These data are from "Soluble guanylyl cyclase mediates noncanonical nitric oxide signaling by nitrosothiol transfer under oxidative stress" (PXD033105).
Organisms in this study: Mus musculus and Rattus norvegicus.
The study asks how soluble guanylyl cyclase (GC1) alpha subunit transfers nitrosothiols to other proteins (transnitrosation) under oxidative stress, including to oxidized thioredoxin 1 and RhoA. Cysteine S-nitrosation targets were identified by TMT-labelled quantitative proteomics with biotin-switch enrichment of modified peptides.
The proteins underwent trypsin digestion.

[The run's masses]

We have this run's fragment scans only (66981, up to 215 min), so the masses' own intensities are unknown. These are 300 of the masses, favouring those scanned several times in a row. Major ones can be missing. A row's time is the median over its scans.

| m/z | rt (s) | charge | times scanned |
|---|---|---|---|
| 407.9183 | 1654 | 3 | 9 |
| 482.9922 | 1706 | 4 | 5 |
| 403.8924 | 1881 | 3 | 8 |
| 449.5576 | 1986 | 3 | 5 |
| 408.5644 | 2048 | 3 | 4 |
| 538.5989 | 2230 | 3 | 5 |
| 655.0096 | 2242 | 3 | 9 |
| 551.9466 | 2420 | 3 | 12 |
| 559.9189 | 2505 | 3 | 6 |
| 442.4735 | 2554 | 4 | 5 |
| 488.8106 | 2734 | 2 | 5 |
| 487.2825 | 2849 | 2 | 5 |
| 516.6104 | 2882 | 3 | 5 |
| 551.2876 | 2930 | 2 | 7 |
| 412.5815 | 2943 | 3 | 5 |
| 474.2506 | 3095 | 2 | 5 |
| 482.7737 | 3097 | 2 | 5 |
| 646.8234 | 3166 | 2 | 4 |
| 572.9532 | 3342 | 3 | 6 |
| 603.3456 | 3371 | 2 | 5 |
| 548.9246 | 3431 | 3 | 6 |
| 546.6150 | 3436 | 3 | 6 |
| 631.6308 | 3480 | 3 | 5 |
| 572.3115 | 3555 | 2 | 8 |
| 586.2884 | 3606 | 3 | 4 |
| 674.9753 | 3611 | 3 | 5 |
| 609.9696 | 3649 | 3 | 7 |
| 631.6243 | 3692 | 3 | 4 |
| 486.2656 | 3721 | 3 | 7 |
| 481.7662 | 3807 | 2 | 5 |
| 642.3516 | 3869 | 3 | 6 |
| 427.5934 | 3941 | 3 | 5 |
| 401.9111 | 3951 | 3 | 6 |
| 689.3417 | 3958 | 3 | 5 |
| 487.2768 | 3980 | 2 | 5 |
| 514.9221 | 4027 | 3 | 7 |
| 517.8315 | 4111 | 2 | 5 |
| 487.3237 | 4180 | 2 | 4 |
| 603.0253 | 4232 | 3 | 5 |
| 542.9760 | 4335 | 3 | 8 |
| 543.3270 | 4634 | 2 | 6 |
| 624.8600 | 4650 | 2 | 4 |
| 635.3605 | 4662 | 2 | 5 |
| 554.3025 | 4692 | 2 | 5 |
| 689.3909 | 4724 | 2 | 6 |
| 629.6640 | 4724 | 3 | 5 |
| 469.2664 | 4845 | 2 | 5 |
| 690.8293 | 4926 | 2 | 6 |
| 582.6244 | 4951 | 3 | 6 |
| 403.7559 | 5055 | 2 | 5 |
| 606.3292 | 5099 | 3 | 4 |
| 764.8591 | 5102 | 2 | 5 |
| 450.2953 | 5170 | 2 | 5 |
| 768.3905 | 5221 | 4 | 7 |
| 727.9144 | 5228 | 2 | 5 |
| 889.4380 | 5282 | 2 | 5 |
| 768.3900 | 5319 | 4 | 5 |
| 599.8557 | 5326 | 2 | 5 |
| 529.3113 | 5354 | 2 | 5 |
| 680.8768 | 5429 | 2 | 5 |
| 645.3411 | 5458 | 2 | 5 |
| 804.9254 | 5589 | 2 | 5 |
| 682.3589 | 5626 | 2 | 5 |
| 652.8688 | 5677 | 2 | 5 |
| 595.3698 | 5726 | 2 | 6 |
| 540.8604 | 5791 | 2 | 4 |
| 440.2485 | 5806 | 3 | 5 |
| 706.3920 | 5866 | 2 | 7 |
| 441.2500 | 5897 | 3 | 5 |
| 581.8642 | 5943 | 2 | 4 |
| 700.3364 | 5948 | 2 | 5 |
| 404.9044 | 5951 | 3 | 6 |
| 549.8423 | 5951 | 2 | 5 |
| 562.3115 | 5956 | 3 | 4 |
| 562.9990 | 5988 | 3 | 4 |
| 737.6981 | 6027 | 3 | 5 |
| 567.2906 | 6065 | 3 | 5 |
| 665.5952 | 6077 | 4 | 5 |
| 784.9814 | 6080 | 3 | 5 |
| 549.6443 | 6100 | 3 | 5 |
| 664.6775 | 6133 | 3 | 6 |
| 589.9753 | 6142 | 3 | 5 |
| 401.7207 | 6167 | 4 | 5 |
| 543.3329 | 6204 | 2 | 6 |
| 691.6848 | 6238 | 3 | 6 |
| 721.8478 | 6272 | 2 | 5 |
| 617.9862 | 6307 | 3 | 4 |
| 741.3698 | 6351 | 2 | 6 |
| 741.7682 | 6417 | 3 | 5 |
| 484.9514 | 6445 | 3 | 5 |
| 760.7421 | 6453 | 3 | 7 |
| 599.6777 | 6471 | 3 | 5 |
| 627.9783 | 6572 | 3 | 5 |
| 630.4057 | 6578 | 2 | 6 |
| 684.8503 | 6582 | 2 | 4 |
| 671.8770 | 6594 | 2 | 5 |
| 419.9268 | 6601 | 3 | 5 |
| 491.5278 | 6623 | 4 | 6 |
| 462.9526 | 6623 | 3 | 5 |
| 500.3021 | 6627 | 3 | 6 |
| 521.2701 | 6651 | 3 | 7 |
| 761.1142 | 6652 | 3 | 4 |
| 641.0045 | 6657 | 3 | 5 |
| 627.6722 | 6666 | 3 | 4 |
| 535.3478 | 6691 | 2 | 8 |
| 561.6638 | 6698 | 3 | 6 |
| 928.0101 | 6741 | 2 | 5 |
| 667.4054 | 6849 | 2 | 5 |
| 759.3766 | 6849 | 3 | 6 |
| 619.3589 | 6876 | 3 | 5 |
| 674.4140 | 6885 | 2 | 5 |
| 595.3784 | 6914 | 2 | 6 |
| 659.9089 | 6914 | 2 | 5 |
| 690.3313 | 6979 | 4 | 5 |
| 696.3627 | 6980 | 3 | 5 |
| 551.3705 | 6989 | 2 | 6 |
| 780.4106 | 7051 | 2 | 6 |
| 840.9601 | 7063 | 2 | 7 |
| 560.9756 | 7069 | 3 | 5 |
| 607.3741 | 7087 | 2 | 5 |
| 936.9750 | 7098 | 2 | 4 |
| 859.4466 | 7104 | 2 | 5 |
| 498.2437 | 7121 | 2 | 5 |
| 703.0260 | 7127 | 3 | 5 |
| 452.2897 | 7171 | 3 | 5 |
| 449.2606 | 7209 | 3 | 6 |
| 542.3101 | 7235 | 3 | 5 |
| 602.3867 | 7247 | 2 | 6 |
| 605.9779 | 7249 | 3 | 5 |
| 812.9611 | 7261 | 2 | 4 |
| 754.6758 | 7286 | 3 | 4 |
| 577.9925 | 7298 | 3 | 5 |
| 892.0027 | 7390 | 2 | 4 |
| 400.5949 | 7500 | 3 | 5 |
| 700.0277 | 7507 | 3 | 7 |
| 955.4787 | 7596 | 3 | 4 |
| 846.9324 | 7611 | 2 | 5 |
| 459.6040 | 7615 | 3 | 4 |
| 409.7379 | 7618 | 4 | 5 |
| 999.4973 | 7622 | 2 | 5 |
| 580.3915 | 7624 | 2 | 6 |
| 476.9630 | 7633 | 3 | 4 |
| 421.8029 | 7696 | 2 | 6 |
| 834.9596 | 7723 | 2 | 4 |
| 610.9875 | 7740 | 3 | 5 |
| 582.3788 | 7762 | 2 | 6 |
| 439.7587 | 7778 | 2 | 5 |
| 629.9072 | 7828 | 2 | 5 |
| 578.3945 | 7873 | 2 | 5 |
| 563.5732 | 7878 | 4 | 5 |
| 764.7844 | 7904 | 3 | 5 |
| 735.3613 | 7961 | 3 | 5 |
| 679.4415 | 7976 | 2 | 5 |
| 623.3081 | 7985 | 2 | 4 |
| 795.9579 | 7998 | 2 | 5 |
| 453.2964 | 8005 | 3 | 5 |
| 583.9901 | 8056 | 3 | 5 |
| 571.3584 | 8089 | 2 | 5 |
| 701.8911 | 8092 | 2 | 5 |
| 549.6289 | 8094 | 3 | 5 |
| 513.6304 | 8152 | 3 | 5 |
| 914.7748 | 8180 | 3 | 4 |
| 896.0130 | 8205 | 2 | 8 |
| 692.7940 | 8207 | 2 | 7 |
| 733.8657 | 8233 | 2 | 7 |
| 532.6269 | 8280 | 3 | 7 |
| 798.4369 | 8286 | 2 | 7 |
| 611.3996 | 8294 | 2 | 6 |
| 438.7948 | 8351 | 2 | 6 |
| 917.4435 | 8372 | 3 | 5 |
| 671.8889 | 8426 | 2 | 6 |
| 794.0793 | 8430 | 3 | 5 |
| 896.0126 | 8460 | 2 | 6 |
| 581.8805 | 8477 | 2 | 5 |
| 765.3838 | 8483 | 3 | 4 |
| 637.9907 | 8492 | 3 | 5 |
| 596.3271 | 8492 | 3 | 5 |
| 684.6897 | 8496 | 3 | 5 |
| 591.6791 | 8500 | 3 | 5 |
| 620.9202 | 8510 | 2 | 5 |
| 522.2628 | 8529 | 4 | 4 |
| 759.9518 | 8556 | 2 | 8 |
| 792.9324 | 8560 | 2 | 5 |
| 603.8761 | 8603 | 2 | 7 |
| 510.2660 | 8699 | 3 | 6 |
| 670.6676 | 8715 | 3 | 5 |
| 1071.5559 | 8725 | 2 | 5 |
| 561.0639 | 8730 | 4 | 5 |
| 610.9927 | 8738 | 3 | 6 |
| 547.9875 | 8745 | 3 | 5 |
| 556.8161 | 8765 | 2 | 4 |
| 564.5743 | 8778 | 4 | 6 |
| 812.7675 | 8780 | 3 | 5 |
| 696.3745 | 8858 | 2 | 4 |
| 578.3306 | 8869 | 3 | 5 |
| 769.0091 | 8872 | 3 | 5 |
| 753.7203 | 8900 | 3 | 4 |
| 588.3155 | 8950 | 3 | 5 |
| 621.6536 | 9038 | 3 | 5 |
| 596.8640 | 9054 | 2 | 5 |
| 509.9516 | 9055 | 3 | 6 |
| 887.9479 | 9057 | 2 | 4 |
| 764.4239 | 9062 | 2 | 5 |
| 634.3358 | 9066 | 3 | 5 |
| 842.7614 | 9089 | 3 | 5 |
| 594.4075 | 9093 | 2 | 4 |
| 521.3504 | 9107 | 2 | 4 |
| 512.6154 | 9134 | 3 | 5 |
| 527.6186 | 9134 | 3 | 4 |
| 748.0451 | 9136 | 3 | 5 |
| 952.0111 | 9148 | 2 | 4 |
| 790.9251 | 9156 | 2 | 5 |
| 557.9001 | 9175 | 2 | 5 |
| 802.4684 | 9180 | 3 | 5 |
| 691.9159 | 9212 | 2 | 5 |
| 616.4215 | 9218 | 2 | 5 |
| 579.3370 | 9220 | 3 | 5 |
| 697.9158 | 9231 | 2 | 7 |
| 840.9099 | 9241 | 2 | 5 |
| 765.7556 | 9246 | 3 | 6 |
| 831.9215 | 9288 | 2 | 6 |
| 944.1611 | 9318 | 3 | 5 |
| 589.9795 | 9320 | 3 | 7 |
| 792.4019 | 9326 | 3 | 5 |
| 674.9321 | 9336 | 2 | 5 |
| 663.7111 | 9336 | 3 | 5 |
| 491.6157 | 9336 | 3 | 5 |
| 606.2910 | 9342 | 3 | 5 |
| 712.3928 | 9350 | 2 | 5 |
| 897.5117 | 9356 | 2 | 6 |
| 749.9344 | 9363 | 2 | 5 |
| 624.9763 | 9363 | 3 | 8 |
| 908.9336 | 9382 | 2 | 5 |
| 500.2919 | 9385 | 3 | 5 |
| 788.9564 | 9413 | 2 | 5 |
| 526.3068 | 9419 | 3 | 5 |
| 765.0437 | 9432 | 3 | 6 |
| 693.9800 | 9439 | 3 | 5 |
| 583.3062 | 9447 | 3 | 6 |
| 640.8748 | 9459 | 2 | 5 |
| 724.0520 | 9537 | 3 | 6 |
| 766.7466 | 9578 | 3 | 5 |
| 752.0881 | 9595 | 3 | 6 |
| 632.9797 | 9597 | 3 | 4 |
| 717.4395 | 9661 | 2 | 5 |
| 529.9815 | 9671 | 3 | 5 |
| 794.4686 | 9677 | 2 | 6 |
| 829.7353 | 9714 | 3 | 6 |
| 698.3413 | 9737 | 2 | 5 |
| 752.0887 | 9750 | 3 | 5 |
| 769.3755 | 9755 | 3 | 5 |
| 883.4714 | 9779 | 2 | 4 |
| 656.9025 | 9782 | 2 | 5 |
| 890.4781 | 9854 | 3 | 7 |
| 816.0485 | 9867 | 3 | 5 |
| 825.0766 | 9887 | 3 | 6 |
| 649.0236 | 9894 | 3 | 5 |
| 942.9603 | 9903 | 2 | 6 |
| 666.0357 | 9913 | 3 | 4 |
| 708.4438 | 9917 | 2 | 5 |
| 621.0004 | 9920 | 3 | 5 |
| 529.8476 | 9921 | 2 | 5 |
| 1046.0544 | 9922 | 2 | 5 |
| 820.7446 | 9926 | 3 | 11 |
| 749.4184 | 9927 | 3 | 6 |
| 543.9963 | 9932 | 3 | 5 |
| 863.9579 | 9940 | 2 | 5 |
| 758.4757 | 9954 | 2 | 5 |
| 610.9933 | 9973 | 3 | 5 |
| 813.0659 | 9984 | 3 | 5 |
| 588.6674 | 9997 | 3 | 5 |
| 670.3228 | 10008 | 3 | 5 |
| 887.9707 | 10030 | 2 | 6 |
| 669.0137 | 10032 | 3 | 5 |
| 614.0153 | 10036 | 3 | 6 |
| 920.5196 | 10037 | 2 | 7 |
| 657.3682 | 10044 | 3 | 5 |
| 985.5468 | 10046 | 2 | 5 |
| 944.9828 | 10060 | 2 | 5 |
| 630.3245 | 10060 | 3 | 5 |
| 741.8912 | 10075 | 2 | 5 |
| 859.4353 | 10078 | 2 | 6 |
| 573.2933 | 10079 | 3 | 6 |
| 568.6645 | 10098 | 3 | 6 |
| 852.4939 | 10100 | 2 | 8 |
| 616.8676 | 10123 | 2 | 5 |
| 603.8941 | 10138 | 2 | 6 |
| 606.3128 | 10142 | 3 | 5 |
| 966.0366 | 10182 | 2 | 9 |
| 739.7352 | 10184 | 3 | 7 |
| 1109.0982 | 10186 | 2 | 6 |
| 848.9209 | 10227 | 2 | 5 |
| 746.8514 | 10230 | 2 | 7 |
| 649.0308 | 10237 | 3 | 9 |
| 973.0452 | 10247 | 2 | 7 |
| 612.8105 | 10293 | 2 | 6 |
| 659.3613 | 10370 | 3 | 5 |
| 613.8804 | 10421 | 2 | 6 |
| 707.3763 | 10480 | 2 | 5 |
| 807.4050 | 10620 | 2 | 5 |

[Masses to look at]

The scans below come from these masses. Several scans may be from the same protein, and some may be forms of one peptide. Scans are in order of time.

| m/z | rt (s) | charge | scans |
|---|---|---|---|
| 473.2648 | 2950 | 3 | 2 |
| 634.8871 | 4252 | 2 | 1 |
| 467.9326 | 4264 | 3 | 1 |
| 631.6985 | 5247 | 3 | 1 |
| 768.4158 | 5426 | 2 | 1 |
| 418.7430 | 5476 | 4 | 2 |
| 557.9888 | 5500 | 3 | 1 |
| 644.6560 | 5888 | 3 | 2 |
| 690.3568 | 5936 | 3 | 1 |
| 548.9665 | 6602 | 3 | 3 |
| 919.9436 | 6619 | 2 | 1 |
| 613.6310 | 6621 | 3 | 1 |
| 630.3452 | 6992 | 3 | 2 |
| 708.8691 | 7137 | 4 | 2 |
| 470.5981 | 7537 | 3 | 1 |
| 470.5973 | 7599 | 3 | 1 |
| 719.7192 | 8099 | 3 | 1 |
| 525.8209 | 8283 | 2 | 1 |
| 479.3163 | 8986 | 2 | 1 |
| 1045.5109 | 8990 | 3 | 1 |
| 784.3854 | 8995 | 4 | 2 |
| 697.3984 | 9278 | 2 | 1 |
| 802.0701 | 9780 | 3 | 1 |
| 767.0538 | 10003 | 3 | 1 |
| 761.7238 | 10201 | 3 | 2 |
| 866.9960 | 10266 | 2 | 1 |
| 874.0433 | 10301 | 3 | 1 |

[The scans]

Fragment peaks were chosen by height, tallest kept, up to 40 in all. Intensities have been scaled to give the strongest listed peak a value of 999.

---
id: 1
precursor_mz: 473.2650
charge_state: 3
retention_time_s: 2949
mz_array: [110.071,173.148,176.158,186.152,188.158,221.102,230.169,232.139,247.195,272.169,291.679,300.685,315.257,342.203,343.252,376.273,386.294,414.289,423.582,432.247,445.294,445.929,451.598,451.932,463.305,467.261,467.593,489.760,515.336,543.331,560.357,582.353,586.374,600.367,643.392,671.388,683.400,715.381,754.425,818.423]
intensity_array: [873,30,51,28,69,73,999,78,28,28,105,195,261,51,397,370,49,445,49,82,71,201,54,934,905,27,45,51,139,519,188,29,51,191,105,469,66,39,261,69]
Candidates:
1. (+229.16)-IAEQM(+15.99)HSK(+229.16) | secure
Peak labels: cleaved tag at 230.169 | p-CH4SO+++ at 451.932 | y2 at 463.305 | imm. H at 110.071 | b3 at 543.331 | b4 at 671.388 | b2 at 414.289 | b1 at 343.252 | y1 at 376.273 | a1 at 315.257 | b5-CH4SO at 754.425 | y3++ at 300.685 | y3 at 600.367 | a3 at 515.336 | a4 at 643.392 | y3-H2O++ at 291.679 | y2-H2O at 445.294 | b5 at 818.423 | y4-CH4SO at 683.400 | a2 at 386.294 | p-NH3+++ at 467.593 | y3-H2O at 582.353 | p-H2O+++ at 467.261

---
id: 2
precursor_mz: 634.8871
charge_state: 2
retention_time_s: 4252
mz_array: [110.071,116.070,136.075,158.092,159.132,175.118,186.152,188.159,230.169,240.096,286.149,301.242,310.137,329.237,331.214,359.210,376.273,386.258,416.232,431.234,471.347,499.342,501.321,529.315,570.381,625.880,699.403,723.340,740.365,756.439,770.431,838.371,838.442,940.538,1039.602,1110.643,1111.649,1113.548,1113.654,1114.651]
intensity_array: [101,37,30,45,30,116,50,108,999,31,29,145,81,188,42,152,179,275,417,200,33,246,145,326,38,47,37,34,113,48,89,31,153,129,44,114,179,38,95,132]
Candidates:
1. (+229.16)-VGIAEGHK(+229.16) | secure
Peak labels: cleaved tag at 230.169 | b2 at 386.258 | b3 at 499.342 | b1 at 329.237 | y1 at 376.273 | a1 at 301.242 | y7 at 940.538 | imm. H at 110.071 | y5 at 770.431 | b6 at 756.439 | p-H2O++ at 625.880 | b4 at 570.381 | y4 at 699.403 | a3 at 471.347
Probably co-isolated: (+229.16)-EGIPPDQQR (2+), giving y1 at 175.118 | b2 at 416.232 | y3 at 431.234 | b3 at 529.315 | y6 at 740.365 | b6 at 838.442

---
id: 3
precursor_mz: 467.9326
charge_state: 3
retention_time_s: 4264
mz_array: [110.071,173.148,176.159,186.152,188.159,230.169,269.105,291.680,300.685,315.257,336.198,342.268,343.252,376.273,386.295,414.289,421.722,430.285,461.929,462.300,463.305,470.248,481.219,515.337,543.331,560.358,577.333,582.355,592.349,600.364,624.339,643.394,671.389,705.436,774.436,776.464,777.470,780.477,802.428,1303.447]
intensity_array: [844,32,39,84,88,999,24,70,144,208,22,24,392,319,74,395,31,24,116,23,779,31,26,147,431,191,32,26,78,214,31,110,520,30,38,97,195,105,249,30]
Compared with scan 1, this peptide measures about 16.00 Da lighter. The peaks in common include scan 1's b1, b2, b3, b4, y1, y2, y3 and y3++. Shifted by that mass: scan 1's b5 to 802.428.
Candidates:
1. (+229.16)-IAEQMHSK(+229.16) | secure
Peak labels: cleaved tag at 230.169 | imm. H at 110.071 | y2 at 463.305 | b4 at 671.389 | b3 at 543.331 | b2 at 414.289 | b1 at 343.252 | y1 at 376.273 | b5 at 802.428 | y3 at 600.364 | a1 at 315.257 | a3 at 515.337 | y3++ at 300.685 | p-H2O+++ at 461.929 | a4 at 643.394 | a2 at 386.295 | y3-H2O++ at 291.680 | a5 at 774.436 | y5-NH3++ at 421.722 | b6++ at 470.248 | y3-H2O at 582.355 | internal MH at 269.105

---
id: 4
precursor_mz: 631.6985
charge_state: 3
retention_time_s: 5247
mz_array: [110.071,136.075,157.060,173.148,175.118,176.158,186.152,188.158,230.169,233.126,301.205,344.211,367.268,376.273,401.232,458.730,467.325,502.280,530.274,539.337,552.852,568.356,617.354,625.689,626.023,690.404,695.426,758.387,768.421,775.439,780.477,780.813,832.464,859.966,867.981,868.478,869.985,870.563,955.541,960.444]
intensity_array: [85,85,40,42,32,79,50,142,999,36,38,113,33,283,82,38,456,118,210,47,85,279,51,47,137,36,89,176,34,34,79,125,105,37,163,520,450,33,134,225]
Candidates:
1. (+229.16)-NGEIDSDTVK(+229.16)K(+229.16) | secure
Peak labels: cleaved tag at 230.169 | y4++ at 467.325 | y1 at 376.273 | y6++ at 568.356 | b7 at 960.444 | b3 at 530.274 | b5 at 758.387 | p-NH3+++ at 626.023 | a3 at 502.280 | b1 at 344.211 | b2 at 401.232 | y7-NH3++ at 617.354 | p-H2O+++ at 625.689 | y10++ at 775.439 | y2++ at 367.268

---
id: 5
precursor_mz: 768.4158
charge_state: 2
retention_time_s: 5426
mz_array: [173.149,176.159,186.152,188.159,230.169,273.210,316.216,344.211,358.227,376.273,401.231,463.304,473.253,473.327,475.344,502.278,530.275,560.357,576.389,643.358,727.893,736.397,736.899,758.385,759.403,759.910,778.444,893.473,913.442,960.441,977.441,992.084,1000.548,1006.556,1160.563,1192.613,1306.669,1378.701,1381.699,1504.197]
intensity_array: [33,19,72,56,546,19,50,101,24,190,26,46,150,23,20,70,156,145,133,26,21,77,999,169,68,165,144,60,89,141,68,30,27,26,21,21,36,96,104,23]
Relative to scan 4, this peptide measures about 357.26 Da lighter. The peaks in common include scan 4's b1, b2, b3, b5, b7 and y1.
Candidates:
1. (+229.16)-NGEIDSDTVK(+229.16) | secure
Peak labels: cleaved tag at 230.169 | y1 at 376.273 | b5 at 758.385 | b3 at 530.275 | y5 at 778.444 | b7 at 960.441 | y3 at 576.389 | b1 at 344.211 | a3 at 502.278 | p-H2O++ at 759.403 | y6 at 893.473 | a1 at 316.216 | y7 at 1006.556 | b4 at 643.358 | b2 at 401.231 | y9 at 1192.613 | b9 at 1160.563 | y2 at 475.344

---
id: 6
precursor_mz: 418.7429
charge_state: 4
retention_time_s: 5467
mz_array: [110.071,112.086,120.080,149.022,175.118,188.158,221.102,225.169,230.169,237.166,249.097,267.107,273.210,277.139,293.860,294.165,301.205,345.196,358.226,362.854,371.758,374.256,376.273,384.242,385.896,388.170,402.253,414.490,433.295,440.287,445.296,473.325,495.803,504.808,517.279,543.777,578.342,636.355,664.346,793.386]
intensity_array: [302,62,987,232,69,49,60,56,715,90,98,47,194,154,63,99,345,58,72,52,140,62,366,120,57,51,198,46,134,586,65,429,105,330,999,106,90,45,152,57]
Candidates:
1. (+229.16)-ATDFEHRIPK(+229.16) | secure
Peak labels: b3 at 517.279 | imm. F at 120.080 | cleaved tag at 230.169 | y5++ at 440.287 | y2 at 473.325 | y1 at 376.273 | b1 at 301.205 | y6++ at 504.808 | imm. H at 110.071 | b2 at 402.253 | a1 at 273.210 | b4 at 664.346 | y4++ at 371.758 | b2-H2O at 384.242 | b7++ at 543.777 | y6-H2O++ at 495.803 | internal HR at 294.165 | internal EH-H2O at 249.097 | y2++ at 237.166 | y7++ at 578.342 | y5+++ at 293.860 | imm. R-NH3 at 112.086 | a2 at 374.256 | b5 at 793.386 | y7+++ at 385.896 | b7+++ at 362.854 | internal EH at 267.107 | p-NH3++++ at 414.490 | a4 at 636.355

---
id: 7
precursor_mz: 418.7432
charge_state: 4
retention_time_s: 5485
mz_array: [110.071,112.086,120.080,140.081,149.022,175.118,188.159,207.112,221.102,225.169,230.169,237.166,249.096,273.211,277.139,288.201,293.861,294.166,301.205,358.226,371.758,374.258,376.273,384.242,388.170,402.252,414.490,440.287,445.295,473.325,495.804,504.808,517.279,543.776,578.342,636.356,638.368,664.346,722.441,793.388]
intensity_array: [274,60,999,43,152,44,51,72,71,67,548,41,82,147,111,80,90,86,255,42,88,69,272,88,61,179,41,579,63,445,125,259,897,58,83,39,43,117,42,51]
The same precursor as scan 6 and at about the same time. The peaks in common include that scan's y1, y2, y2++, y4++, y5++, y5+++, y6++ and y7++.
Candidates:
1. (+229.16)-ATDFEHRIPK(+229.16) | secure
Peak labels: imm. F at 120.080 | b3 at 517.279 | y5++ at 440.287 | cleaved tag at 230.169 | y2 at 473.325 | imm. H at 110.071 | y1 at 376.273 | y6++ at 504.808 | b1 at 301.205 | b2 at 402.252 | a1 at 273.211 | y6-H2O++ at 495.804 | b4 at 664.346 | y5+++ at 293.861 | y4++ at 371.758 | b2-H2O at 384.242 | internal HR at 294.166 | y7++ at 578.342 | a2 at 374.258 | imm. R-NH3 at 112.086 | b7++ at 543.776 | b5 at 793.388 | y2++ at 237.166 | p-NH3++++ at 414.490 | a4 at 636.356

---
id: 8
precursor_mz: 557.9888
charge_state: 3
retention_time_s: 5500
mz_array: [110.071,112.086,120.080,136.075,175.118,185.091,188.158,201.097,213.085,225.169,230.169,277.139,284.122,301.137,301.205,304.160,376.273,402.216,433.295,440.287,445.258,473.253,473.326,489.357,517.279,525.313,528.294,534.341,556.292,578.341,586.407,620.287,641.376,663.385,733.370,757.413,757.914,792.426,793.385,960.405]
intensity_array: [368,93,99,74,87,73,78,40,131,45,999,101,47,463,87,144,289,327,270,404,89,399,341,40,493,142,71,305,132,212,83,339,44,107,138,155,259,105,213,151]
The same neutral mass as scan 7, in a different charge state and at about the same time. Recurring here: scan 7's b1, b3, b5, y1, y2, y5++ and y7++.
Candidates:
1. (+229.16)-ATDFEHRIPK(+229.16) | secure
Peak labels: cleaved tag at 230.169 | b3 at 517.279 | y5++ at 440.287 | imm. H at 110.071 | y2 at 473.326 | y1 at 376.273 | b5 at 793.385 | y7++ at 578.341 | imm. F at 120.080 | imm. R-NH3 at 112.086 | b1 at 301.205 | y3 at 586.407

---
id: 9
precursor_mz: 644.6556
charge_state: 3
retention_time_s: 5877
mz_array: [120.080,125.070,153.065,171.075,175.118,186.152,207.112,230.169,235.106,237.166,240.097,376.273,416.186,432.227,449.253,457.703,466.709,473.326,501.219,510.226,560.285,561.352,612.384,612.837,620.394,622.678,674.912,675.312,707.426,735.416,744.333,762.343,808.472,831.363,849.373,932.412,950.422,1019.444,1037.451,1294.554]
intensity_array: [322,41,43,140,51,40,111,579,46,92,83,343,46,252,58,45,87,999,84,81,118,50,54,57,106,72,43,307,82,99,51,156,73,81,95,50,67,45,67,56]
Candidates:
1. (+229.16)-SDQDSSTSSTSFPK(+229.16) | secure
Peak labels: y2 at 473.326 | cleaved tag at 230.169 | y1 at 376.273 | imm. F at 120.080 | b4 at 675.312 | b2 at 432.227 | b5 at 762.343 | b3 at 560.285 | internal SF-CO at 207.112 | y3 at 620.394 | b6 at 849.373 | y2++ at 237.166 | y4 at 707.426 | b6-H2O at 831.363 | y5 at 808.472 | b7 at 950.422 | b8 at 1037.451 | b11-H2O at 1294.554 | b5-H2O at 744.333 | b7-H2O at 932.412 | internal SF at 235.106 | b8-H2O at 1019.444

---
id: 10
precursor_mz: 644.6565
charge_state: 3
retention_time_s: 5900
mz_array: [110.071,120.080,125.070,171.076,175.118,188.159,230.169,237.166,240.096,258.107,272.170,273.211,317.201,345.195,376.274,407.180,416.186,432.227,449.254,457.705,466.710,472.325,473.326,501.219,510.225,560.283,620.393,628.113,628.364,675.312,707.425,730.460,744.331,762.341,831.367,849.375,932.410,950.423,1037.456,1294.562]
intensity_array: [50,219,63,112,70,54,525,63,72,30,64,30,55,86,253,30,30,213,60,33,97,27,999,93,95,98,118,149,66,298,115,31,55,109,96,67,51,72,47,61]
Same precursor as scan 9 and at about the same time. The peaks in common include that scan's b6, b7, b8, y1, y2, y2++, y3 and y4.
Candidates:
1. (+229.16)-SDQDSSTSSTSFPK(+229.16) | secure
Peak labels: y2 at 473.326 | cleaved tag at 230.169 | b4 at 675.312 | y1 at 376.274 | imm. F at 120.080 | b2 at 432.227 | y3 at 620.393 | y4 at 707.425 | b5 at 762.341 | b3 at 560.283 | b6-H2O at 831.367 | b7 at 950.423 | b6 at 849.375 | y2++ at 237.166 | b11-H2O at 1294.562 | b1 at 317.201 | b5-H2O at 744.331 | b7-H2O at 932.410 | b8 at 1037.456

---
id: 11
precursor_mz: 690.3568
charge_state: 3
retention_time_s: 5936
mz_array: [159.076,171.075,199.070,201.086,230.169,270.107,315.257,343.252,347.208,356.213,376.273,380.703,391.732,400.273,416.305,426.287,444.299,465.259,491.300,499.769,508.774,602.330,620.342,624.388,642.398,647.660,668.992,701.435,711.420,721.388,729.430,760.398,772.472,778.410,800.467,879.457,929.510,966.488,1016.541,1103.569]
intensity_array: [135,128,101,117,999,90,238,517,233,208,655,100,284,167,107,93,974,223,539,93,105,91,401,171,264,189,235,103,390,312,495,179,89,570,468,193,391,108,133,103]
Candidates:
1. (+229.16)-LTPTSAESSSTGTEDK(+229.16) | secure
Peak labels: cleaved tag at 230.169 | b2 at 444.299 | y1 at 376.273 | y5 at 778.410 | y2 at 491.300 | b1 at 343.252 | b5 at 729.430 | b6 at 800.467 | y3 at 620.342 | b7 at 929.510 | b5-H2O at 711.420 | y4 at 721.388 | b4 at 642.398 | a1 at 315.257 | y6 at 879.457 | y5-H2O at 760.398 | b4-H2O at 624.388 | internal SA at 159.076 | b8 at 1016.541 | internal AE at 201.086 | y7 at 966.488 | a2 at 416.305 | b9 at 1103.569 | a5 at 701.435 | y5-H2O++ at 380.703 | b2-H2O at 426.287 | y3-H2O at 602.330 | a6 at 772.472

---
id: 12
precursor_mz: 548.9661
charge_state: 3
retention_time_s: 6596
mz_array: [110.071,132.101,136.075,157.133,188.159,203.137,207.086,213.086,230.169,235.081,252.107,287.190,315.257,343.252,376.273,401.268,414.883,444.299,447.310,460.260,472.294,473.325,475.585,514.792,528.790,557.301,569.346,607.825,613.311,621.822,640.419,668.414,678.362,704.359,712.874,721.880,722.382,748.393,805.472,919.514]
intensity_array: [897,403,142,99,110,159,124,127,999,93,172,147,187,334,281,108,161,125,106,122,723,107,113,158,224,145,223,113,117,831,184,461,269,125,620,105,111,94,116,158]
Candidates:
1. (+229.16)-LEPVHNHGELSAI | secure
Peak labels: cleaved tag at 230.169 | imm. H at 110.071 | b9++ at 621.822 | b2 at 472.294 | b11-H2O++ at 712.874 | b4 at 668.414 | y1 at 132.101 | b1 at 343.252 | b10++ at 678.362 | b7++ at 528.790 | b3 at 569.346 | a1 at 315.257 | a4 at 640.419 | internal HN at 252.107 | y2 at 203.137 | b6 at 919.514 | b8++ at 557.301 | a2 at 444.299 | b6++ at 460.260 | b9-NH3++ at 613.311 | b5 at 805.472 | b11++ 13C at 722.382 | b11++ at 721.880 | b12-H2O++ at 748.393

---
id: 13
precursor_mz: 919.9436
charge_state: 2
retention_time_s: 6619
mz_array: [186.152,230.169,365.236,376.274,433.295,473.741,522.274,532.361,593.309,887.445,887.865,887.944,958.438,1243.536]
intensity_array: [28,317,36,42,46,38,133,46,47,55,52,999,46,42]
Candidates:
1. (+229.16)-YEASYDM(+15.99)SDVGK(+229.16) | secure
Peak labels: p-CH4SO++ at 887.944 | cleaved tag at 230.169 | b2 at 522.274 | b3 at 593.309 | b6 at 958.438 | y3 at 532.361 | y2 at 433.295 | y1 at 376.274 | a1 at 365.236

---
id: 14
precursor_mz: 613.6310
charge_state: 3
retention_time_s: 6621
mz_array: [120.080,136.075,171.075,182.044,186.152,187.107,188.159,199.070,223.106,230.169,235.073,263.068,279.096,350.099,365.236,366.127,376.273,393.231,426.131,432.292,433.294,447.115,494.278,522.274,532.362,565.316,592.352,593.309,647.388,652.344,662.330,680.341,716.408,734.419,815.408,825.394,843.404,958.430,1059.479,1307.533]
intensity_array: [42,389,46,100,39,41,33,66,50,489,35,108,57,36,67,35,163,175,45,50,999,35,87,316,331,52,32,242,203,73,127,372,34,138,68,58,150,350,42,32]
The same neutral mass as scan 13, at another charge and at about the same time. Shared peaks include scan 13's b2, b3, b6, y1, y2 and y3.
Candidates:
1. (+229.16)-YEASYDM(+15.99)SDVGK(+229.16) | secure
Peak labels: y2 at 433.294 | cleaved tag at 230.169 | imm. Y at 136.075 | b4 at 680.341 | b6 at 958.430 | y3 at 532.362 | b2 at 522.274 | b3 at 593.309 | y4 at 647.388 | b1 at 393.231 | y1 at 376.273 | b5 at 843.404 | y5 at 734.419 | b4-H2O at 662.330 | internal DM(+15.99) at 263.068 | a2 at 494.278 | a4 at 652.344 | a5 at 815.408 | a1 at 365.236 | b5-H2O at 825.394 | internal YD at 279.096 | a3 at 565.316 | internal YDM(+15.99) at 426.131 | internal DM(+15.99)S at 350.099 | internal M(+15.99)S at 235.073 | internal SYD at 366.127 | y5-H2O at 716.408 | b9 at 1307.533

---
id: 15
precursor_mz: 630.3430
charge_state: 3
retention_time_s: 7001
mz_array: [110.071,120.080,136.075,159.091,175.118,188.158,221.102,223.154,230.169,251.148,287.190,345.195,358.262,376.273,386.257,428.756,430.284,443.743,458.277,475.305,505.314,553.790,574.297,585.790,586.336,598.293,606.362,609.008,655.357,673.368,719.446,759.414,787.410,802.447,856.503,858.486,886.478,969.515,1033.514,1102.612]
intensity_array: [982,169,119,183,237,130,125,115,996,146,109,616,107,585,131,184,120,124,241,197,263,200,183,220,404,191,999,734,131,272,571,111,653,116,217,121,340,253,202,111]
Candidates:
1. (+229.16)-DLQSNVM(+15.99)HLTEK(+229.16) | secure
Peak labels: y3 at 606.362 | cleaved tag at 230.169 | imm. H at 110.071 | p-CH4SO+++ at 609.008 | b5 at 787.410 | b1 at 345.195 | y1 at 376.273 | y4 at 719.446 | b3 at 586.336 | b6 at 886.478 | b4 at 673.368 | y2 at 505.314 | b7-CH4SO at 969.515 | b2 at 458.277 | b8++ at 585.790 | y5 at 856.503 | b7 at 1033.514 | y5++ at 428.756 | internal HL at 251.148 | b4-H2O at 655.357 | a6 at 858.486 | a2 at 430.284 | internal HL-CO at 223.154 | y7 at 1102.612 | a5 at 759.414 | y1-H2O at 358.262

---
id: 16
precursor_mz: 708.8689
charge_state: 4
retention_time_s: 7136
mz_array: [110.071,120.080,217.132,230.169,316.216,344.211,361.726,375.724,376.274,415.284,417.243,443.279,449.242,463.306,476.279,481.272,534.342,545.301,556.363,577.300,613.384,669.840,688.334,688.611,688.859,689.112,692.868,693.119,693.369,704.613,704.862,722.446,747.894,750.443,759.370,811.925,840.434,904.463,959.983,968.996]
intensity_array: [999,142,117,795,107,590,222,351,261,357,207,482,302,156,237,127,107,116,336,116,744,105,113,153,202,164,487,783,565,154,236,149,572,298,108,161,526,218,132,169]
Candidates:
1. (+229.16)-NVLGHM(+15.99)QQGGAPSPFDRNFGTK(+229.16) | secure
Peak labels: imm. H at 110.071 | cleaved tag at 230.169 | p-CH4SO++++ 13C at 693.119 | b4 at 613.384 | b1 at 344.211 | y11++ at 747.894 | p-CH4SO++++ 13C2 at 693.369 | y14++ at 840.434 | p-CH4SO++++ at 692.868 | b2 at 443.279 | a2 at 415.284 | b5++ at 375.724 | b3 at 556.363 | b6++ at 449.242 | b5 at 750.443 | y1 at 376.274 | y6++ at 476.279 | p-NH3++++ 13C at 704.862 | y15++ at 904.463 | y13++ at 811.925 | p-NH3++++ at 704.613 | a5 at 722.446 | imm. F at 120.080 | y16-NH3++ at 959.983 | b8++ at 577.300 | a1 at 316.216 | y3 at 534.342 | b11++ at 669.840

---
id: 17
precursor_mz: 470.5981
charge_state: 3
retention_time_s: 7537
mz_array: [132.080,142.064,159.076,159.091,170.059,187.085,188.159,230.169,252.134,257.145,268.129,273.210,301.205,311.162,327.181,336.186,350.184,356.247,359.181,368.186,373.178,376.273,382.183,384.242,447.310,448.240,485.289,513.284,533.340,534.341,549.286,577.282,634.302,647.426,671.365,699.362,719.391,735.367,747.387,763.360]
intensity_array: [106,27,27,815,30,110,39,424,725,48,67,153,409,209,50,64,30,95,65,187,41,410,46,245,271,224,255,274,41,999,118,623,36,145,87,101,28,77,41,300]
Candidates:
1. (+229.16)-AM(+15.99)EWISAK(+229.16) | secure
Peak labels: y3 at 534.341 | imm. W at 159.091 | b3 at 577.282 | cleaved tag at 230.169 | y1 at 376.273 | b1 at 301.205 | b4 at 763.360 | b3-CH4SO at 513.284 | y2 at 447.310 | b2-CH4SO at 384.242 | b2 at 448.240 | a1 at 273.210 | y4 at 647.426 | a3 at 549.286 | b4-CH4SO at 699.362 | a4 at 735.367 | internal SA at 159.076

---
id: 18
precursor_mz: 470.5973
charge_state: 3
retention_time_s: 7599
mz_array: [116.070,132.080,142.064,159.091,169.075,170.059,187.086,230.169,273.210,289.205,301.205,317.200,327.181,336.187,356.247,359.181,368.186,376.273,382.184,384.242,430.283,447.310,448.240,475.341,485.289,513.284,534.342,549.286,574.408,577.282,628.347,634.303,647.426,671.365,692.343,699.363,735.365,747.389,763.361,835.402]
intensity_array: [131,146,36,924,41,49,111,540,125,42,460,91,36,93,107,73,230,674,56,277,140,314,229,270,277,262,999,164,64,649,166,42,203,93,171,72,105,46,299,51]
The same precursor as scan 17. Shared peaks include scan 17's b1, b2, b3, b4, y1, y2, y3 and y4.
Candidates:
1. (+229.16)-AM(+15.99)EWISAK(+229.16) | secure
Peak labels: y3 at 534.342 | imm. W at 159.091 | y1 at 376.273 | b3 at 577.282 | cleaved tag at 230.169 | b1 at 301.205 | y2 at 447.310 | b4 at 763.361 | b2-CH4SO at 384.242 | b3-CH4SO at 513.284 | b2 at 448.240 | y4 at 647.426 | a3 at 549.286 | y2-NH3 at 430.283 | a1 at 273.210 | a4 at 735.365 | b4-CH4SO at 699.363

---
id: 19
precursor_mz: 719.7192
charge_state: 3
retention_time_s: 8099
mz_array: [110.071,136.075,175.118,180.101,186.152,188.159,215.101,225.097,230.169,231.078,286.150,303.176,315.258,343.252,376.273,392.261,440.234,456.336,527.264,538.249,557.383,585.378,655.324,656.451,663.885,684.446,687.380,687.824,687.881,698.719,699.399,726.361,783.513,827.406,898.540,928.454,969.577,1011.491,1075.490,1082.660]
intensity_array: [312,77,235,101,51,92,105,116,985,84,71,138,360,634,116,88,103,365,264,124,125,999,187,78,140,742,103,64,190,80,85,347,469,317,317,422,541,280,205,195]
Candidates:
1. (+229.16)-IIEVVDAIM(+15.99)TTAQSHQR | secure
Peak labels: b3 at 585.378 | cleaved tag at 230.169 | b4 at 684.446 | b1 at 343.252 | b7 at 969.577 | b5 at 783.513 | y8 at 928.454 | b2 at 456.336 | a1 at 315.258 | y6 at 726.361 | y7 at 827.406 | b6 at 898.540 | imm. H at 110.071 | y9-CH4SO at 1011.491 | y4 at 527.264 | y1 at 175.118 | y9 at 1075.490 | b8 at 1082.660 | y5 at 655.324 | y2 at 303.176 | a3 at 557.383 | y9++ at 538.249 | internal SH at 225.097 | internal VD at 215.101 | y3 at 440.234 | a4 at 656.451 | y2-NH3 at 286.150 | y12++ at 687.824

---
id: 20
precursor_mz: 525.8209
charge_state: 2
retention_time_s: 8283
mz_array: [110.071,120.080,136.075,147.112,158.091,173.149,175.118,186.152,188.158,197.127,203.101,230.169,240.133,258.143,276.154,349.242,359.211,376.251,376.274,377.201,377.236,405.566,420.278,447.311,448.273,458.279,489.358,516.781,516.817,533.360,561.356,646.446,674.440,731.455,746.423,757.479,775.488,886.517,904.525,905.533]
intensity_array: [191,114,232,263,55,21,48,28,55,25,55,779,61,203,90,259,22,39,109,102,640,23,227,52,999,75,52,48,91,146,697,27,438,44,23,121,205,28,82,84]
Candidates: none found

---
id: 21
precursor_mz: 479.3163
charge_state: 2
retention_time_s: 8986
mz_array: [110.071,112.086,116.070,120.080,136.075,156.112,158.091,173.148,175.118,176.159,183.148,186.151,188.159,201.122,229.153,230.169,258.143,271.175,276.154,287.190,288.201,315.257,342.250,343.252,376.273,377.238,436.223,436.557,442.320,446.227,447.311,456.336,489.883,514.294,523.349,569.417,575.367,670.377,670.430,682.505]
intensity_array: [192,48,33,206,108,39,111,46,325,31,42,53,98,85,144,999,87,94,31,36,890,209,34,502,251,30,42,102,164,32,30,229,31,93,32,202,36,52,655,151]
Candidates: no peptide assigned

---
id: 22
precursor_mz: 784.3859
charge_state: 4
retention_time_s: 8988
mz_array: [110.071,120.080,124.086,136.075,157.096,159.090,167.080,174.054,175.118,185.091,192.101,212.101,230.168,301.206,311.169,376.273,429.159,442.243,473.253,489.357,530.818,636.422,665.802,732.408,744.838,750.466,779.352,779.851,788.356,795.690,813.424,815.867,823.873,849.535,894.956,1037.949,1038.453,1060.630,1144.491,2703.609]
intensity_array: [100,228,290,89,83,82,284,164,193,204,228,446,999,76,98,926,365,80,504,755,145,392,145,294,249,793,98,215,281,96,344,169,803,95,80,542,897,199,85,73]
Candidates:
1. (+229.16)-AGDGRPC(+45.99)PTAESASAPSEDPNVNFLK(+229.16) | probable
Peak labels: cleaved tag at 230.168 | y1 at 376.273 | b19++ 13C at 1038.453 | b15++ at 823.873 | y4 at 750.466 | y2 at 489.357 | b19++ at 1037.949 | b3 at 473.253 | internal PN at 212.101 | y3 at 636.422 | internal PSED at 429.159 | internal PS-H2O at 167.080 | b14++ at 788.356 | b13++ at 744.838 | imm. F at 120.080 | internal PS at 185.091 | y7 at 1060.630 | y7++ at 530.818 | b11++ at 665.802 | internal PNV at 311.169 | b14-H2O++ at 779.352 | y5 at 849.535 | internal PS-CO at 157.096 | b1 at 301.206

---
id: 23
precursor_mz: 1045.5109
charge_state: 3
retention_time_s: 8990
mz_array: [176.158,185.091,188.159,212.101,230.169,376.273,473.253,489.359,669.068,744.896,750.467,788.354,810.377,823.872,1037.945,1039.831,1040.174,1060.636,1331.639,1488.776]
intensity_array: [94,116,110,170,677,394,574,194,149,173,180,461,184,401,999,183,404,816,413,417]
The same neutral mass as scan 22, at another charge and at about the same time. Shared peaks include scan 22's b3, b14++, b15++, b19++, y1, y2, y4 and y7.
Candidates:
1. (+229.16)-AGDGRPC(+45.99)PTAESASAPSEDPNVNFLK(+229.16) | probable
Peak labels: b19++ at 1037.945 | y7 at 1060.636 | cleaved tag at 230.169 | b3 at 473.253 | b14++ at 788.354 | y11 at 1488.776 | y23++ at 1331.639 | p-NH3+++ 13C at 1040.174 | b15++ at 823.872 | y1 at 376.273 | y2 at 489.359 | p-NH3+++ at 1039.831 | y4 at 750.467 | y11++ at 744.896 | internal PN at 212.101 | internal PS at 185.091

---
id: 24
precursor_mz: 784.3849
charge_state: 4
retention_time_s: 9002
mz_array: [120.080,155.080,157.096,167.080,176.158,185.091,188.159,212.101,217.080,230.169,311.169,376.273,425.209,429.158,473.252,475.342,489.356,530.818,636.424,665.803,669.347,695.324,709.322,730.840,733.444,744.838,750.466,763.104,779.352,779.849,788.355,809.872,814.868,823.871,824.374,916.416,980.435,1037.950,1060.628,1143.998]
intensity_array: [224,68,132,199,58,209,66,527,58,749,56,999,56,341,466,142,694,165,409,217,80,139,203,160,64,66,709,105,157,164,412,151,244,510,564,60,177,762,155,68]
The same neutral mass as scan 23, at another charge and at about the same time. Recurring here: that scan's b3, b14++, b15++, b19++, y1, y2, y4 and y7.
Candidates:
1. (+229.16)-AGDGRPC(+45.99)PTAESASAPSEDPNVNFLK(+229.16) | probable
Peak labels: y1 at 376.273 | b19++ at 1037.950 | cleaved tag at 230.169 | y4 at 750.466 | y2 at 489.356 | b15++ 13C at 824.374 | internal PN at 212.101 | b15++ at 823.871 | b3 at 473.252 | b14++ at 788.355 | y3 at 636.424 | internal PSED at 429.158 | b15-H2O++ at 814.868 | imm. F at 120.080 | b11++ at 665.803 | internal PS at 185.091 | b12++ at 709.322 | internal PS-H2O at 167.080 | b18++ at 980.435 | y7++ at 530.818 | b14-H2O++ 13C at 779.849 | b14-H2O++ at 779.352 | y7 at 1060.628 | internal PS-CO at 157.096 | b5-NH3 at 669.347 | b13++ at 744.838 | y4-NH3 at 733.444 | internal ES at 217.080 | internal PNVN at 425.209 | internal PNV at 311.169

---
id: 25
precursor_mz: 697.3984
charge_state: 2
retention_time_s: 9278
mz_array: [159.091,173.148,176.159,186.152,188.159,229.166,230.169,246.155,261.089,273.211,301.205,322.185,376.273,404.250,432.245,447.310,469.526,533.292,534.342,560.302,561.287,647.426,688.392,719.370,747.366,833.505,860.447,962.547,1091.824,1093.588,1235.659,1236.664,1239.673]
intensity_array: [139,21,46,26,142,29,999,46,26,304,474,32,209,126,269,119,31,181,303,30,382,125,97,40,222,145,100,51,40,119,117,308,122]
Against scan 18, the neutral mass is about 15.99 Da lighter. Shared peaks include scan 18's b1, y1, y2, y3 and y4. Shifted by that mass: scan 18's b2 to 432.245, b3 to 561.287, b4 to 747.366.
Candidates:
1. (+229.16)-AMEWISAK(+229.16) | secure
Peak labels: cleaved tag at 230.169 | b1 at 301.205 | b3 at 561.287 | a1 at 273.211 | y3 at 534.342 | b2 at 432.245 | b4 at 747.366 | y1 at 376.273 | a3 at 533.292 | y5 at 833.505 | imm. W at 159.091 | a2 at 404.250 | y4 at 647.426 | y7 at 1093.588 | y2 at 447.310 | b5 at 860.447 | p-H2O++ at 688.392 | y6 at 962.547 | a4 at 719.370 | internal ME at 261.089

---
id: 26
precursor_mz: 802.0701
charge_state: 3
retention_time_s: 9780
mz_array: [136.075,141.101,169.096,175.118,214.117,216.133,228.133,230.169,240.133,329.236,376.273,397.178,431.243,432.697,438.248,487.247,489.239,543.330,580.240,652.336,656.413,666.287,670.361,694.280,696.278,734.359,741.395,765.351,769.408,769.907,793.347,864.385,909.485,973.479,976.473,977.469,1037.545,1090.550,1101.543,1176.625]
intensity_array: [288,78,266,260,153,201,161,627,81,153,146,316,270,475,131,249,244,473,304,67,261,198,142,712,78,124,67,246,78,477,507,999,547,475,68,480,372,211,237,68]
Candidates:
1. (+229.16)-SNC(+45.99)NVAIINVGAPAAGM(+15.99)NAAVR | secure
Peak labels: b6 at 864.385 | b4 at 694.280 | cleaved tag at 230.169 | y10-CH4SO at 909.485 | b5 at 793.347 | b7 at 977.469 | y10 at 973.479 | y12-CH4SO at 1037.545 | b3 at 580.240 | b2 at 431.243 | internal AP at 169.096 | y1 at 175.118 | y10++ at 487.247 | a5 at 765.351 | y12 at 1101.543 | b8 at 1090.550 | a4 at 666.287 | internal IN at 228.133 | internal NV at 214.117 | y7-CH4SO at 670.361 | y7 at 734.359 | internal APA at 240.133 | internal AP-CO at 141.101 | y8-CH4SO at 741.395

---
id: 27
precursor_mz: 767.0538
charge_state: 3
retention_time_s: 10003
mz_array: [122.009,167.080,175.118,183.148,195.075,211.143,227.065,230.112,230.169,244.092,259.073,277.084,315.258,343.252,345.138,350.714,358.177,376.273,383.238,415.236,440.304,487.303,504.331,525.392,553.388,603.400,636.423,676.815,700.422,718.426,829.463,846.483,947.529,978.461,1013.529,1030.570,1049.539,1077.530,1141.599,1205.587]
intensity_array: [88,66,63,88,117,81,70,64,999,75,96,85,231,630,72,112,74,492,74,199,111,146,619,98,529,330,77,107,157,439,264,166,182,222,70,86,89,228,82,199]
Candidates:
1. (+229.16)-LPLM(+15.99)EC(+45.99)VQM(+15.99)TQDVQK(+229.16) | secure
Peak labels: cleaved tag at 230.169 | b1 at 343.252 | y2 at 504.331 | b3 at 553.388 | y1 at 376.273 | y4 at 718.426 | y3 at 603.400 | b5 at 829.463 | a1 at 315.258 | b7 at 1077.530 | b6 at 978.461 | y5-NH3++ at 415.236 | b8 at 1205.587 | y6 at 947.529 | y5 at 846.483 | b4 at 700.422 | y2-NH3 at 487.303 | y4-H2O++ at 350.714 | b2 at 440.304 | a3 at 525.392 | internal M(+15.99)E-H2O at 259.073 | a7 at 1049.539 | internal PL-CO at 183.148 | y7-CH4SO at 1030.570 | internal M(+15.99)E at 277.084 | internal PL at 211.143 | b4-CH4SO at 636.423 | internal QD at 244.092 | internal PLM(+15.99) at 358.177 | internal TQD at 345.138 | b7-CH4SO at 1013.529 | internal TQ at 230.112

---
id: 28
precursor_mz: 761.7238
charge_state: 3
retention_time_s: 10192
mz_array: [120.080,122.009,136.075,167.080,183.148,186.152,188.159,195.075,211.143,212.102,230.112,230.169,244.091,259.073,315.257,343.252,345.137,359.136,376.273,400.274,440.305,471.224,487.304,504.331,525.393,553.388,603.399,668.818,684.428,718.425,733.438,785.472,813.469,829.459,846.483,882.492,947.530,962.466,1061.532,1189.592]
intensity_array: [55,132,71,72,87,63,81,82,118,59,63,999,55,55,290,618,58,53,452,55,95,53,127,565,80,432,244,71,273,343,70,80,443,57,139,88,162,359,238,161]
Compared with scan 27, the neutral mass is about 15.99 Da lighter. The peaks in common include that scan's b2, b3, y1, y2, y3, y4, y5 and y6. Shifted by that mass: that scan's b4 to 684.428, b5 to 813.469, b6 to 962.466, b7 to 1061.532, b8 to 1189.592.
Candidates:
1. (+229.16)-LPLMEC(+45.99)VQM(+15.99)TQDVQK(+229.16) | secure
Peak labels: cleaved tag at 230.169 | b1 at 343.252 | y2 at 504.331 | y1 at 376.273 | b5 at 813.469 | b3 at 553.388 | b6 at 962.466 | y4 at 718.425 | a1 at 315.257 | b4 at 684.428 | y3 at 603.399 | b7 at 1061.532 | y6 at 947.530 | b8 at 1189.592 | y5 at 846.483 | y2-NH3 at 487.304 | internal PL at 211.143 | b2 at 440.305 | internal PL-CO at 183.148 | a3 at 525.393 | a5 at 785.472 | internal TQ at 230.112 | internal TQ-H2O at 212.102 | internal TQD at 345.137 | y5-NH3 at 829.459 | internal QD at 244.091 | internal PLME at 471.224

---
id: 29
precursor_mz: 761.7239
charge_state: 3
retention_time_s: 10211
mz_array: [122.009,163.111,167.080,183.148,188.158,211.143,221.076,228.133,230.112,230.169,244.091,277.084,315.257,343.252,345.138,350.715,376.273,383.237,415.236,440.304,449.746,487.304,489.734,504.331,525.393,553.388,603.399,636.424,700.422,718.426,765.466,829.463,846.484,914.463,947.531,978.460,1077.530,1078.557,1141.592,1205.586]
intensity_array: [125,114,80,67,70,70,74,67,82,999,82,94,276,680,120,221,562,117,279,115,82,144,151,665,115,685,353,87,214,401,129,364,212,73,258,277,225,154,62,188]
Same precursor as scan 28 and at about the same time. A modification may sit on another residue here, which would move the fragments between the two sites. The peaks in common include scan 28's b2, b3, y1, y2, y3, y4, y5 and y6.
Candidates:
1. (+229.16)-LPLM(+15.99)EC(+45.99)VQMTQDVQK(+229.16) | secure
Peak labels: cleaved tag at 230.169 | b3 at 553.388 | b1 at 343.252 | y2 at 504.331 | y1 at 376.273 | y4 at 718.426 | b5 at 829.463 | y3 at 603.399 | y5-NH3++ at 415.236 | b6 at 978.460 | a1 at 315.257 | y6 at 947.531 | b7 at 1077.530 | y4-H2O++ at 350.715 | b4 at 700.422 | y5 at 846.484 | b8 at 1205.586 | y2-NH3 at 487.304 | b5-CH4SO at 765.466 | internal TQD at 345.138 | b2 at 440.304 | a3 at 525.393 | internal M(+15.99)E at 277.084 | b4-CH4SO at 636.424 | internal TQ at 230.112 | internal QD at 244.091 | b6-CH4SO at 914.463 | internal PL at 211.143 | internal PL-CO at 183.148 | internal VQ at 228.133 | b8-CH4SO at 1141.592

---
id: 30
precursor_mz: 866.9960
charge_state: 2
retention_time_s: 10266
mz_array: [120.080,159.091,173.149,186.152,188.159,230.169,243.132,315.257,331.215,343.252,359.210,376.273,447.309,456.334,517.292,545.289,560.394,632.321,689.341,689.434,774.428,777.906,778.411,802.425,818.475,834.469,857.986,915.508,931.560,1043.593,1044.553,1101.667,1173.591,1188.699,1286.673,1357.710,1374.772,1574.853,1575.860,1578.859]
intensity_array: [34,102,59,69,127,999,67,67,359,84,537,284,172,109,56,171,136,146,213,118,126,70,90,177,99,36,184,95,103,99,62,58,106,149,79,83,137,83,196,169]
Candidates:
1. (+229.16)-EWSGLLEELAK(+229.16) | secure
Peak labels: cleaved tag at 230.169 | b1 at 359.210 | a1 at 331.215 | y1 at 376.273 | b4 at 689.341 | p-H2O++ at 857.986 | b5 at 802.425 | y2 at 447.309 | b2 at 545.289 | y9 at 1188.699 | b3 at 632.321 | y10 at 1374.772 | y3 at 560.394 | a5 at 774.428 | y4 at 689.434 | b8 at 1173.591 | y6 at 931.560 | imm. W at 159.091 | y5 at 818.475 | b6 at 915.508 | b10 at 1357.710 | b9 at 1286.673 | internal LE at 243.132 | b7 at 1044.553 | y8 at 1101.667 | a2 at 517.292

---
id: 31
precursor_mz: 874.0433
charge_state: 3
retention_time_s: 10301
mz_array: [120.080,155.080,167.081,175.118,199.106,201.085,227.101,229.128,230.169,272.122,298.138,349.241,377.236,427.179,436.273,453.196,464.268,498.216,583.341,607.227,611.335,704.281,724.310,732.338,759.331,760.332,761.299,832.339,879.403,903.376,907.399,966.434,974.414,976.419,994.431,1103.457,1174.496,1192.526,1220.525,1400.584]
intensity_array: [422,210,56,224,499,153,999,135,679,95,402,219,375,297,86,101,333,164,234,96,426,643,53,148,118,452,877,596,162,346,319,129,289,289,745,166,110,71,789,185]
Candidates:
1. (+229.16)-FSFC(+45.99)FSPEPEAEAAAGPGPC(+45.99)ER | secure
Peak labels: internal PE at 227.101 | y7 at 761.299 | b8 at 1220.525 | b6 at 994.431 | cleaved tag at 230.169 | y6 at 704.281 | y8 at 832.339 | internal PE-CO at 199.106 | b4 at 760.332 | b3 at 611.335 | imm. F at 120.080 | internal PEA at 298.138 | b1 at 377.236 | y9 at 903.376 | b2 at 464.268 | b5 at 907.399 | internal EPEA at 427.179 | y10 at 974.414 | b6-H2O at 976.419 | a3 at 583.341 | y1 at 175.118 | a1 at 349.241 | internal GP at 155.080 | y14 at 1400.584 | y11 at 1103.457 | internal PEAEA at 498.216 | a5 at 879.403 | internal EA at 201.085 | a4 at 732.338 | a6 at 966.434 | y12 at 1174.496 | internal PEPE at 453.196 | y5 at 607.227 | internal AEA at 272.122 | a2 at 436.273 | a8 at 1192.526

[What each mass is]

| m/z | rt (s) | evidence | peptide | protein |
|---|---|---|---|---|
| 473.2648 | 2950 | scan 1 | (+229.16)-IAEQM(+15.99)HSK(+229.16) | Pfkp |
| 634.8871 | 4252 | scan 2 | (+229.16)-VGIAEGHK(+229.16) | Pfkp |
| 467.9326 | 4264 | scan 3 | (+229.16)-IAEQMHSK(+229.16) | Pfkp |
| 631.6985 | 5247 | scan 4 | (+229.16)-NGEIDSDTVK(+229.16)K(+229.16) | Pfkp |
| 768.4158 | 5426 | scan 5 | (+229.16)-NGEIDSDTVK(+229.16) | Pfkp |
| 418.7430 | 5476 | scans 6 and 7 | (+229.16)-ATDFEHRIPK(+229.16) | Pfkp |
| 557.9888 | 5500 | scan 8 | (+229.16)-ATDFEHRIPK(+229.16) | Pfkp |
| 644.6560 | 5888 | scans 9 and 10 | (+229.16)-SDQDSSTSSTSFPK(+229.16) | Pfkp |
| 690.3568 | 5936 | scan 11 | (+229.16)-LTPTSAESSSTGTEDK(+229.16) | Sqstm1 |
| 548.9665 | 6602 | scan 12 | (+229.16)-LEPVHNHGELSAI | Pfkp |
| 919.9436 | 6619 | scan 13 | (+229.16)-YEASYDM(+15.99)SDVGK(+229.16) | Pfkp |
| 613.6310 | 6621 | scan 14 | (+229.16)-YEASYDM(+15.99)SDVGK(+229.16) | Pfkp |
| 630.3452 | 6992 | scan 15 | (+229.16)-DLQSNVM(+15.99)HLTEK(+229.16) | Pfkp |
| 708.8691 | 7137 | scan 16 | (+229.16)-NVLGHM(+15.99)QQGGAPSPFDRNFGTK(+229.16) | Pfkp |
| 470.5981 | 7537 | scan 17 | (+229.16)-AM(+15.99)EWISAK(+229.16) | Pfkp |
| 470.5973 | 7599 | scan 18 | (+229.16)-AM(+15.99)EWISAK(+229.16) | Pfkp |
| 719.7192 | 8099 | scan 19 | (+229.16)-IIEVVDAIM(+15.99)TTAQSHQR | Pfkp |
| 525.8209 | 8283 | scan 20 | unlabelled | - |
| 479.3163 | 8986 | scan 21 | unlabelled | - |
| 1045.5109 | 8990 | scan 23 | (+229.16)-AGDGRPC(+45.99)PTAESASAPSEDPNVNFLK(+229.16) | Sqstm1 |
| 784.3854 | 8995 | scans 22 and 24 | (+229.16)-AGDGRPC(+45.99)PTAESASAPSEDPNVNFLK(+229.16) | Sqstm1 |
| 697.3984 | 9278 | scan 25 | (+229.16)-AMEWISAK(+229.16) | Pfkp |
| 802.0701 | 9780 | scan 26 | (+229.16)-SNC(+45.99)NVAIINVGAPAAGM(+15.99)NAAVR | Pfkp |
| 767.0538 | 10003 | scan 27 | (+229.16)-LPLM(+15.99)EC(+45.99)VQM(+15.99)TQDVQK(+229.16) | Pfkp |
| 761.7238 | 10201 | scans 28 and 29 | (+229.16)-LPLMEC(+45.99)VQM(+15.99)TQDVQK(+229.16) | Pfkp |
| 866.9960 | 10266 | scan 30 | (+229.16)-EWSGLLEELAK(+229.16) | Pfkp |
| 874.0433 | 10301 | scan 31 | (+229.16)-FSFC(+45.99)FSPEPEAEAAAGPGPC(+45.99)ER | Sqstm1 |

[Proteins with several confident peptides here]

- Scans 1, 2, 3, 4, 5, 6, 7, 8, 9, 10, 12, 13, 14, 15, 16, 17, 18, 19, 25, 26, 27, 28, 29 and 30: 15 peptides of ATP-dependent 6-phosphofructokinase, platelet type (Pfkp, P47860, Rattus norvegicus). These scans cover residues 2-15, 140-161, 194-210, 355-369, 409-430, 435-442, 491-498, 614-625, 667-688, 693-700, 738-747 and 764-788 of its 788 residues.
- Scans 11, 22, 23, 24 and 31: 3 peptides of Sequestosome-1 (Sqstm1, O08623, Rattus norvegicus). These scans cover residues 23-44, 210-235 and 265-280 of its 439 residues.